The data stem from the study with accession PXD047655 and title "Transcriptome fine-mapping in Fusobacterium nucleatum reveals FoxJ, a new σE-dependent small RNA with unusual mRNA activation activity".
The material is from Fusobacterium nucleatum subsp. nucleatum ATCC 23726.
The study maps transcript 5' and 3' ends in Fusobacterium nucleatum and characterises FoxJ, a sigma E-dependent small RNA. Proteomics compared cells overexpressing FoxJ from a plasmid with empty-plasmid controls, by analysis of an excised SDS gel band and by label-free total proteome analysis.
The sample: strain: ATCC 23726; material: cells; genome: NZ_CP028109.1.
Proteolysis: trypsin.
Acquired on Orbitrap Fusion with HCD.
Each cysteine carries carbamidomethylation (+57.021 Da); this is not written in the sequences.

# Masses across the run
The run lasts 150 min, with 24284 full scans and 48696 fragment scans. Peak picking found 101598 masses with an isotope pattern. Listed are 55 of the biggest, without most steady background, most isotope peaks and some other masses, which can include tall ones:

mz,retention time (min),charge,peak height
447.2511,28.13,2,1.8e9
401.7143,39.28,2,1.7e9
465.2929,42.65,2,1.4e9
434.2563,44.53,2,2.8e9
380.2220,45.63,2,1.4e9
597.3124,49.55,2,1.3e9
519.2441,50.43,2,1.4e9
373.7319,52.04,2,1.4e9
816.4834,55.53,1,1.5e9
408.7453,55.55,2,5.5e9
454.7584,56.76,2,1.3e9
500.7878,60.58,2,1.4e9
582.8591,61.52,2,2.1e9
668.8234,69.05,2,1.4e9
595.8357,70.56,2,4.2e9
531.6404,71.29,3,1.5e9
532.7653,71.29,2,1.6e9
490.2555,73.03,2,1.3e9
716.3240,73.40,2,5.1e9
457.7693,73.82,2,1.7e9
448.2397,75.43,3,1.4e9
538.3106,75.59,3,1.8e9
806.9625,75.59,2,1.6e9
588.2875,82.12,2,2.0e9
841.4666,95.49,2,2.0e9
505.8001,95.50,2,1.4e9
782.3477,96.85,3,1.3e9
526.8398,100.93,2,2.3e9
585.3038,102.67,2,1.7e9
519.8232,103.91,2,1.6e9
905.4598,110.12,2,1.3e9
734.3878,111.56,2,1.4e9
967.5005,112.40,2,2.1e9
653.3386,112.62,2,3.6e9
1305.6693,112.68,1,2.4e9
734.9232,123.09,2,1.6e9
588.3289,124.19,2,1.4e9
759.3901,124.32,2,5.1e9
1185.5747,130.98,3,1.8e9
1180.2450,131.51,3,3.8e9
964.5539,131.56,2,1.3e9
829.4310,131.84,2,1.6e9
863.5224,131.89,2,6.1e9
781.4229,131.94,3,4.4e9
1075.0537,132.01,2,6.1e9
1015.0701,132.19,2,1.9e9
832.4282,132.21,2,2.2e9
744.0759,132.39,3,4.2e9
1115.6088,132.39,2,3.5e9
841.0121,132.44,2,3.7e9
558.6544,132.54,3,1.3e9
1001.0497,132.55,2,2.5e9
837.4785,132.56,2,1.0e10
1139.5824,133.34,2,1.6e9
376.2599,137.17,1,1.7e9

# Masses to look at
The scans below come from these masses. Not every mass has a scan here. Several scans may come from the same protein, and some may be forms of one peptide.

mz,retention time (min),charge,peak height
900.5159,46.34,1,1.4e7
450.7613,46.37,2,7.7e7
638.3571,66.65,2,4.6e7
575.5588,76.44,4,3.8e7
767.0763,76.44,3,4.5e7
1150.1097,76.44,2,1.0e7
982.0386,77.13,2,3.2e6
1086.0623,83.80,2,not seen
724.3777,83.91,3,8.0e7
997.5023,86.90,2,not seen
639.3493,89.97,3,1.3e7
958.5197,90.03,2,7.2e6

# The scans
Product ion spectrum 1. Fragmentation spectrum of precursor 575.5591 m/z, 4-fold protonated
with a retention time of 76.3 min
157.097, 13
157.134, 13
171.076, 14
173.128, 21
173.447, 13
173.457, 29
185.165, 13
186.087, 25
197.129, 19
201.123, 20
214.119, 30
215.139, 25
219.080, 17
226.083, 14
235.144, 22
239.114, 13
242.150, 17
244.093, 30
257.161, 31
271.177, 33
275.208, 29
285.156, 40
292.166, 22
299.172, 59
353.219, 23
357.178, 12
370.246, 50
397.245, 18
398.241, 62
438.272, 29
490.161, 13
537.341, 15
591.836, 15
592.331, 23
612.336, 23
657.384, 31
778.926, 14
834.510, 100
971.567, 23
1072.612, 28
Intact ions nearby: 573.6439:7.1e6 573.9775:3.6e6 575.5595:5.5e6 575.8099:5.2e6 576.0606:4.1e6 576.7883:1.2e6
Likeliest peptide: VGGALVDMNEIQTHPTVVYKK
How sure: 99%
Peak identities: 275.21 -> y2+ | 438.27 -> y3+ | 537.34 -> y4+ | 834.51 -> y7+ | 971.57 -> y8+ | 1072.61 -> y9+ | 657.38 -> y11++ | 778.93 -> y13++ | 157.10 -> b2+ | 214.12 -> b3+ | 285.16 -> b4+ | 398.24 -> b5+ | 612.34 -> b7+ | 591.84 -> y10-H2O++ | 592.33 -> y10-NH3++ | 257.16 -> a4+ | 370.25 -> a5+ | 173.13 -> internal TV-CO | 186.09 -> internal GGA | 201.12 -> internal TV | 226.08 -> internal NE-H2O | 239.11 -> internal TH | 242.15 -> internal IQ | 244.09 -> internal NE | 292.17 -> internal YK | 299.17 -> internal GGAL | 357.18 -> internal NEI | 397.25 -> internal PTVV | 490.16 -> internal DMNE

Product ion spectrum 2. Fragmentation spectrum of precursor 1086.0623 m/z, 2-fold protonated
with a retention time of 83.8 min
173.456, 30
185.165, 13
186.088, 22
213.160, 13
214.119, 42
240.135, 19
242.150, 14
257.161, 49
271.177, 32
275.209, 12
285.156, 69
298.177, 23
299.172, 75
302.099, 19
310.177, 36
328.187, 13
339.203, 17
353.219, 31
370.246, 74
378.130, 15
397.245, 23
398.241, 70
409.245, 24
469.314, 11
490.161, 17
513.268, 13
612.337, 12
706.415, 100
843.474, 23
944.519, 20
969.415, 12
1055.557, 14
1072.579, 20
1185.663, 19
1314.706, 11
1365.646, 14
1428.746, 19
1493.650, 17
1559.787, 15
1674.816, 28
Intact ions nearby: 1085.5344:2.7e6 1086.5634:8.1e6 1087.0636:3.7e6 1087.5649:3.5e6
Relative to scan 1, this peptide measures about 128.10 Da lighter. Shared peaks include scan 1's b3+, b4+, b5+ and b7+. Shifted by that mass: that scan's y3+ to 310.18 (y2+ here), y4+ to 409.25 (y3+ here), y7+ to 706.42 (y6+ here), y8+ to 843.47 (y7+ here), y9+ to 944.52 (y8+ here).
Likeliest peptide: VGGALVDMNEIQTHPTVVYK
How sure: 99%
Peak identities: 310.18 -> y2+ | 409.25 -> y3+ | 706.42 -> y6+ | 843.47 -> y7+ | 944.52 -> y8+ | 1072.58 -> y9+ | 1185.66 -> y10+ | 1314.71 -> y11+ | 1428.75 -> y12+ | 1559.79 -> y13+ | 1674.82 -> y14+ | 214.12 -> b3+ | 285.16 -> b4+ | 398.24 -> b5+ | 612.34 -> b7+ | 1055.56 -> y9-NH3+ | 257.16 -> a4+ | 370.25 -> a5+ | 185.17 -> internal LV-CO | 186.09 -> internal GGA | 213.16 -> internal LV | 242.15 -> internal IQ | 298.18 -> internal PTV | 299.17 -> internal GGAL | 328.19 -> internal LVD | 397.25 -> internal PTVV | 490.16 -> internal DMNE

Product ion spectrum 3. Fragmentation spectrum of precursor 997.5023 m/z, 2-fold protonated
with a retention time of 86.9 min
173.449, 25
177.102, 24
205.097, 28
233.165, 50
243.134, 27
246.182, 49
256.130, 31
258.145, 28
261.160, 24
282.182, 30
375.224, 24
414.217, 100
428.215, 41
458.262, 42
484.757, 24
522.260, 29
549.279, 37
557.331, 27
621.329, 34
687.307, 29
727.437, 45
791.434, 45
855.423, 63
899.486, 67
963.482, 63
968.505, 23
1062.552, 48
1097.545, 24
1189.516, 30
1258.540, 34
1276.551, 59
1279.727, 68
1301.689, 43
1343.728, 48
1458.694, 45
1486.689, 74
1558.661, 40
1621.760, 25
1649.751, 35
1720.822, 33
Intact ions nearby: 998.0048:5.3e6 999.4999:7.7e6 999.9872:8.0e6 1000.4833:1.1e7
Likeliest peptide: GFGSTNSPAIVGDGIVM[Oxidation]VEK
How sure: 90%
Peak identities: 375.22 -> y3+ | 522.26 -> y4+ | 621.33 -> y5+ | 791.43 -> y7+ | 963.48 -> y9+ | 1062.55 -> y10+ | 1343.73 -> y13+ | 205.10 -> b2+ | 258.15 -> y2-H2O+ | 458.26 -> y4-CH4SO+ | 557.33 -> y5-CH4SO+ | 727.44 -> y7-CH4SO+ | 899.49 -> y9-CH4SO+ | 1279.73 -> y13-CH4SO+ | 177.10 -> a2+ | 256.13 -> internal SPA | 282.18 -> internal PAI

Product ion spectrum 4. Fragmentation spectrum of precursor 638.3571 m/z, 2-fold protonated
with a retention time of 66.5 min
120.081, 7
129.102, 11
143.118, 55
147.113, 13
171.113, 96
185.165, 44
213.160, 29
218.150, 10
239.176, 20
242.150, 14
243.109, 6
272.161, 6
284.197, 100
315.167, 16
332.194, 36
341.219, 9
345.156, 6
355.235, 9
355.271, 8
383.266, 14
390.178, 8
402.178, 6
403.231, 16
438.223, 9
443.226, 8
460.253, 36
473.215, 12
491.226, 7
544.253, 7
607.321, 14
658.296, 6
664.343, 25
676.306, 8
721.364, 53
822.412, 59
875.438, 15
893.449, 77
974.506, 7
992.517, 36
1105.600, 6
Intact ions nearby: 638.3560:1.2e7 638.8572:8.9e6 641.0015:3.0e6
Likeliest peptide: AVIVATGGFGANAK
How sure: 99%
Peak identities: 147.11 -> y1+ | 218.15 -> y2+ | 332.19 -> y3+ | 403.23 -> y4+ | 460.25 -> y5+ | 607.32 -> y6+ | 664.34 -> y7+ | 721.36 -> y8+ | 822.41 -> y9+ | 893.45 -> y10+ | 992.52 -> y11+ | 1105.60 -> y12+ | 171.11 -> b2+ | 284.20 -> b3+ | 383.27 -> b4+ | 129.10 -> y1-H2O+ | 315.17 -> y3-NH3+ | 443.23 -> y5-NH3+ | 875.44 -> y10-H2O+ | 438.22 -> y10-H2O++ | 974.51 -> y11-H2O+ | 143.12 -> a2+ | 355.27 -> a4+ | 185.17 -> internal VI-CO | 213.16 -> internal VI | 243.11 -> internal GAN | 272.16 -> internal VAT | 390.18 -> internal FGAN | 120.08 -> imm F

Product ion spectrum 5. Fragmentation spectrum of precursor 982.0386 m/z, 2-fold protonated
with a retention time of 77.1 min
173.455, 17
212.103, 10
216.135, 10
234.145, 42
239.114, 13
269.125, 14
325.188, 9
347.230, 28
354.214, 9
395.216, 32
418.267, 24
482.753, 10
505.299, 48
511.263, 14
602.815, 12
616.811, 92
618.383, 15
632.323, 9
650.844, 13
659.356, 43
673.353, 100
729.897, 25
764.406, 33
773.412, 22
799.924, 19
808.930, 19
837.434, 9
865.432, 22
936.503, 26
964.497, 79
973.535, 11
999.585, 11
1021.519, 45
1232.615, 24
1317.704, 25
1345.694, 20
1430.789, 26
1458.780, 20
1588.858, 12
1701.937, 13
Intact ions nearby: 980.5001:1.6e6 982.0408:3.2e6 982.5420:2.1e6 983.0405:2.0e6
Likeliest peptide: THRPTGGSAVGPNIISALSK
How sure: 99%
Peak identities: 234.15 -> y2+ | 347.23 -> y3+ | 418.27 -> y4+ | 505.30 -> y5+ | 618.38 -> y6+ | 999.59 -> y10+ | 239.11 -> b2+ | 395.22 -> b3+ | 865.43 -> b9+ | 964.50 -> b10+ | 482.75 -> b10++ | 1021.52 -> b11+ | 511.26 -> b11++ | 1232.62 -> b13+ | 616.81 -> b13++ | 1345.69 -> b14+ | 673.35 -> b14++ | 1458.78 -> b15+ | 729.90 -> b15++ | 773.41 -> b16++ | 808.93 -> b17++ | 216.14 -> y2-H2O+ | 632.32 -> b6-H2O+ | 764.41 -> b16-H2O++ | 799.92 -> b17-H2O++ | 837.43 -> a9+ | 936.50 -> a10+ | 1317.70 -> a14+ | 1430.79 -> a15+ | 973.54 -> parent-NH3++ | 212.10 -> internal PN | 269.13 -> internal GPN | 325.19 -> internal PNI

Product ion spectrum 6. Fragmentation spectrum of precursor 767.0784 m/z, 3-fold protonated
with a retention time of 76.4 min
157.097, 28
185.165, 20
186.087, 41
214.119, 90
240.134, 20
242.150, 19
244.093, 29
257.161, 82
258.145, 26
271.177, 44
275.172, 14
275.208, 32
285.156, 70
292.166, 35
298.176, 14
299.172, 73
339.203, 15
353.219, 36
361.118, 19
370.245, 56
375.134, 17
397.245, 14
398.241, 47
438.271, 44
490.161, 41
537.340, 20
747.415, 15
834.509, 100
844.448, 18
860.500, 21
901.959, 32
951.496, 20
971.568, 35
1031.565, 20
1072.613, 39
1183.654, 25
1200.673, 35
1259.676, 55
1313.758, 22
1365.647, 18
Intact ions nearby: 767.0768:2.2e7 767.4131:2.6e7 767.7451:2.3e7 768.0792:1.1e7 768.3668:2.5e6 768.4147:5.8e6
The same neutral mass as scan 1, in a different charge state and at about the same time. Shared peaks include scan 1's b4+, b5+, y2+, y3+, y4+, y7+, y8+ and y9+.
Likeliest peptide: VGGALVDMNEIQTHPTVVYKK
How sure: 99%
Peak identities: 275.21 -> y2+ | 438.27 -> y3+ | 537.34 -> y4+ | 834.51 -> y7+ | 971.57 -> y8+ | 1072.61 -> y9+ | 1200.67 -> y10+ | 1313.76 -> y11+ | 844.45 -> y14++ | 901.96 -> y15++ | 951.50 -> y16++ | 157.10 -> b2+ | 214.12 -> b3+ | 285.16 -> b4+ | 398.24 -> b5+ | 1183.65 -> y10-NH3+ | 257.16 -> a4+ | 370.25 -> a5+ | 186.09 -> internal GGA | 242.15 -> internal IQ | 244.09 -> internal NE | 292.17 -> internal YK | 298.18 -> internal PTV | 299.17 -> internal GGAL | 361.12 -> internal DMN | 375.13 -> internal MNE | 397.25 -> internal PTVV | 490.16 -> internal DMNE

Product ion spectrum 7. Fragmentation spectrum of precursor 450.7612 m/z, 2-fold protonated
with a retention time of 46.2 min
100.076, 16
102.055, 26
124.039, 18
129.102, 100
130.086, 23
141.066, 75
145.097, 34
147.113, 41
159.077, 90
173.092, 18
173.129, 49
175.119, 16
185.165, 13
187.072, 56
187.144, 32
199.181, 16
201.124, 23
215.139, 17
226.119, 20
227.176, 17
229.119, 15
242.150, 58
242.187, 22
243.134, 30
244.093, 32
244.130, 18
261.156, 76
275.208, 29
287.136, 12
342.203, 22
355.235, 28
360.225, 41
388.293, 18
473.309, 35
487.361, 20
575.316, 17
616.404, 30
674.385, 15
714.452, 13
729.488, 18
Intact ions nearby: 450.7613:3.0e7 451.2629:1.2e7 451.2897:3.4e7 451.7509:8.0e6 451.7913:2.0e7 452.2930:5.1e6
Likeliest peptide: GEGAILVNK
How sure: 99%
Peak identities: 147.11 -> y1+ | 261.16 -> y2+ | 360.23 -> y3+ | 473.31 -> y4+ | 714.45 -> y7+ | 187.07 -> b2+ | 244.09 -> b3+ | 129.10 -> y1-H2O+ | 130.09 -> y1-NH3+ | 244.13 -> y2-NH3+ | 159.08 -> a2+ | 242.15 -> internal GAI | 355.24 -> internal GAIL | 102.06 -> imm E
Probable second peptide in the scan: ATLEVLKK (2+, m/z 451.29): 173.09 -> b2+ | 275.21 -> y2+ | 388.29 -> y3+ | 487.36 -> y4+ | 616.40 -> y5+ | 729.49 -> y6+

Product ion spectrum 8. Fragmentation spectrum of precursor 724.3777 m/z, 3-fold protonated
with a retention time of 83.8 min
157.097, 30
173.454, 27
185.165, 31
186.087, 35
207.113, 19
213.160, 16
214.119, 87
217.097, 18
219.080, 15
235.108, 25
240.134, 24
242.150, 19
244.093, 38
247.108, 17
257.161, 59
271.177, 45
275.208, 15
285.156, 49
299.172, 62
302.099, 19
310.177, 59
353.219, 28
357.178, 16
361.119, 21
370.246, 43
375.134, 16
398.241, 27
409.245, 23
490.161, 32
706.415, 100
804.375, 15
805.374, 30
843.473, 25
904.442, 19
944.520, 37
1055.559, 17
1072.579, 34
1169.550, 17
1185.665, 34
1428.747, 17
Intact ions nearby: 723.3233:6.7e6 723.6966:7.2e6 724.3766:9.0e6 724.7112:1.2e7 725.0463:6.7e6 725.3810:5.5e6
The same neutral mass as scan 2, in a different charge state and at about the same time. Recurring here: scan 2's y2+, y3+, y6+, y7+, y8+, y9+, y10+ and y12+.
Likeliest peptide: VGGALVDMNEIQTHPTVVYK
How sure: 99%
Peak identities: 310.18 -> y2+ | 409.25 -> y3+ | 706.42 -> y6+ | 843.47 -> y7+ | 944.52 -> y8+ | 1072.58 -> y9+ | 1185.67 -> y10+ | 1428.75 -> y12+ | 157.10 -> b2+ | 214.12 -> b3+ | 285.16 -> b4+ | 398.24 -> b5+ | 1055.56 -> y9-NH3+ | 257.16 -> a4+ | 370.25 -> a5+ | 185.17 -> internal LV-CO | 186.09 -> internal GGA | 213.16 -> internal LV | 242.15 -> internal IQ | 244.09 -> internal NE | 299.17 -> internal GGAL | 357.18 -> internal NEI | 361.12 -> internal DMN | 375.13 -> internal MNE | 490.16 -> internal DMNE

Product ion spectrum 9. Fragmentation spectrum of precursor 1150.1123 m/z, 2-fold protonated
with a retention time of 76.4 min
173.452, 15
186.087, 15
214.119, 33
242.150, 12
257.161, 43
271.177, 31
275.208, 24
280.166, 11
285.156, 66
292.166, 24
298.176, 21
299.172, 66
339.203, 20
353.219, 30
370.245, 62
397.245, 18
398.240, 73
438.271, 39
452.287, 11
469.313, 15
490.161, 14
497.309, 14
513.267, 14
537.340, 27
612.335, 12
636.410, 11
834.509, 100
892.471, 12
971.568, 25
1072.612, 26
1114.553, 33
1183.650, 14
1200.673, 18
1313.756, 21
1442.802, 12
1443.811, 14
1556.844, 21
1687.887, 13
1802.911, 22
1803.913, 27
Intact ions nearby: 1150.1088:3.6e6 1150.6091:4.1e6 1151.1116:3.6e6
The same neutral mass as scan 1, at another charge and at about the same time. Recurring here: that scan's b5+, b7+, y2+, y3+, y4+, y7+, y8+ and y9+.
Likeliest peptide: VGGALVDMNEIQTHPTVVYKK
How sure: 99%
Peak identities: 275.21 -> y2+ | 438.27 -> y3+ | 537.34 -> y4+ | 636.41 -> y5+ | 834.51 -> y7+ | 971.57 -> y8+ | 1072.61 -> y9+ | 1200.67 -> y10+ | 1313.76 -> y11+ | 1442.80 -> y12+ | 1556.84 -> y13+ | 1687.89 -> y14+ | 1802.91 -> y15+ | 214.12 -> b3+ | 285.16 -> b4+ | 398.24 -> b5+ | 497.31 -> b6+ | 612.34 -> b7+ | 1183.65 -> y10-NH3+ | 257.16 -> a4+ | 370.25 -> a5+ | 469.31 -> a6+ | 186.09 -> internal GGA | 242.15 -> internal IQ | 280.17 -> internal PTV-H2O | 292.17 -> internal YK | 298.18 -> internal PTV | 299.17 -> internal GGAL | 397.25 -> internal PTVV | 490.16 -> internal DMNE | 1443.81 -> y12+ isotope | 1803.91 -> y15+ isotope

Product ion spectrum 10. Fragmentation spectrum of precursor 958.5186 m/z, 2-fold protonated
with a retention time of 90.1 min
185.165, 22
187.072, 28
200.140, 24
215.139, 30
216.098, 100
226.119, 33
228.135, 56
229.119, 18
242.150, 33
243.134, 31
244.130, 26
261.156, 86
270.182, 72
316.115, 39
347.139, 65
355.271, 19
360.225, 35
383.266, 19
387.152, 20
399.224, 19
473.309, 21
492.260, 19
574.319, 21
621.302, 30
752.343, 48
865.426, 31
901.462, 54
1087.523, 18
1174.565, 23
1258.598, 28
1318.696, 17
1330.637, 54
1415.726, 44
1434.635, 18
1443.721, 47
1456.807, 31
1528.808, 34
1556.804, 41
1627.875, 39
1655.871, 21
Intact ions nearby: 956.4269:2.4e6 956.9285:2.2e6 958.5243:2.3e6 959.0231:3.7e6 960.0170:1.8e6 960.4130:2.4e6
Compared with scan 7, this peptide measures about 1015.51 Da heavier. Recurring here: that scan's y2+, y3+ and y4+.
Likeliest peptide: TNMITEAVRGEGAILVNK
How sure: 90%
Peak identities: 261.16 -> y2+ | 360.23 -> y3+ | 473.31 -> y4+ | 1456.81 -> y14+ | 216.10 -> b2+ | 347.14 -> b3+ | 1330.64 -> b13+ | 1443.72 -> b14+ | 1556.80 -> b15+ | 1655.87 -> b16+ | 244.13 -> y2-NH3+ | 621.30 -> b12-H2O++ | 1415.73 -> a14+ | 1528.81 -> a15+ | 1627.88 -> a16+ | 242.15 -> internal GAI
Probable second peptide in the scan: LGVIVEMSGEPTEANLEK (2+, m/z 958.49): 270.18 -> b3+ | 383.27 -> b4+ | 574.32 -> y5+ | 901.46 -> y8+ | 1087.52 -> y10+ | 1174.57 -> y11+ | 1434.64 -> y13+

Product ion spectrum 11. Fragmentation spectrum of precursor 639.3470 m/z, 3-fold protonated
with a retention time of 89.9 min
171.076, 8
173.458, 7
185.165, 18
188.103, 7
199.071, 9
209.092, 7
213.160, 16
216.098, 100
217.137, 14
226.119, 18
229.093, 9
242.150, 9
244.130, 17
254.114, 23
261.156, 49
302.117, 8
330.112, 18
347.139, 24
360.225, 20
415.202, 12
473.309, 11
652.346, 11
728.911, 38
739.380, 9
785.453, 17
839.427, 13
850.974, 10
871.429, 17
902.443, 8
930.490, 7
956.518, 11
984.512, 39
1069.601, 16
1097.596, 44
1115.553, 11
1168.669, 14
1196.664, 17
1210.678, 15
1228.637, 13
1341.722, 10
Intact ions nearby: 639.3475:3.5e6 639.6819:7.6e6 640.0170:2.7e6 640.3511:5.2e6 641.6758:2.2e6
The same neutral mass as scan 10, at another charge and at about the same time. Shared peaks include scan 10's b2+, b3+, y2+, y3+ and y4+.
Likeliest peptide: TNMITEAVRGEGAILVNK
How sure: 90%
Peak identities: 261.16 -> y2+ | 360.23 -> y3+ | 473.31 -> y4+ | 728.91 -> y14++ | 785.45 -> y15++ | 850.97 -> y16++ | 216.10 -> b2+ | 347.14 -> b3+ | 244.13 -> y2-NH3+ | 199.07 -> b2-NH3+ | 330.11 -> b3-NH3+ | 188.10 -> a2+ | 185.17 -> internal LV-CO | 213.16 -> internal LV | 242.15 -> internal GAI

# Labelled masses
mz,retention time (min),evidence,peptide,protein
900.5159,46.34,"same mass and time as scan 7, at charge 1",GEGAILVNK,Urocanate reductase (D5RE27)
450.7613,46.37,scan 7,GEGAILVNK,Urocanate reductase (D5RE27)
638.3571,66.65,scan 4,AVIVATGGFGANAK,Urocanate reductase (D5RE27)
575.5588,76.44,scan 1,VGGALVDMNEIQTHPTVVYKK,Urocanate reductase (D5RE27)
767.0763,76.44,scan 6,VGGALVDMNEIQTHPTVVYKK,Urocanate reductase (D5RE27)
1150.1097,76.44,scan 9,VGGALVDMNEIQTHPTVVYKK,Urocanate reductase (D5RE27)
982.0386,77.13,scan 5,THRPTGGSAVGPNIISALSK,Urocanate reductase (D5RE27)
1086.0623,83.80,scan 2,VGGALVDMNEIQTHPTVVYK,Urocanate reductase (D5RE27)
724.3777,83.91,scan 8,VGGALVDMNEIQTHPTVVYK,Urocanate reductase (D5RE27)
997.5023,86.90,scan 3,GFGSTNSPAIVGDGIVM[Oxidation]VEK,Urocanate reductase (D5RE27)
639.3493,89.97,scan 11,TNMITEAVRGEGAILVNK,Urocanate reductase (D5RE27)
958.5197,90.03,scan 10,TNMITEAVRGEGAILVNK,Urocanate reductase (D5RE27)

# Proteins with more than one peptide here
- Scans 1, 2, 3, 4, 5, 6, 7, 8, 9, 10 and 11: 7 peptides of Urocanate reductase (HMPREF0397_1462, D5RE27). These scans cover residues 251-270, 314-327 and 338-396 of its 577 residues.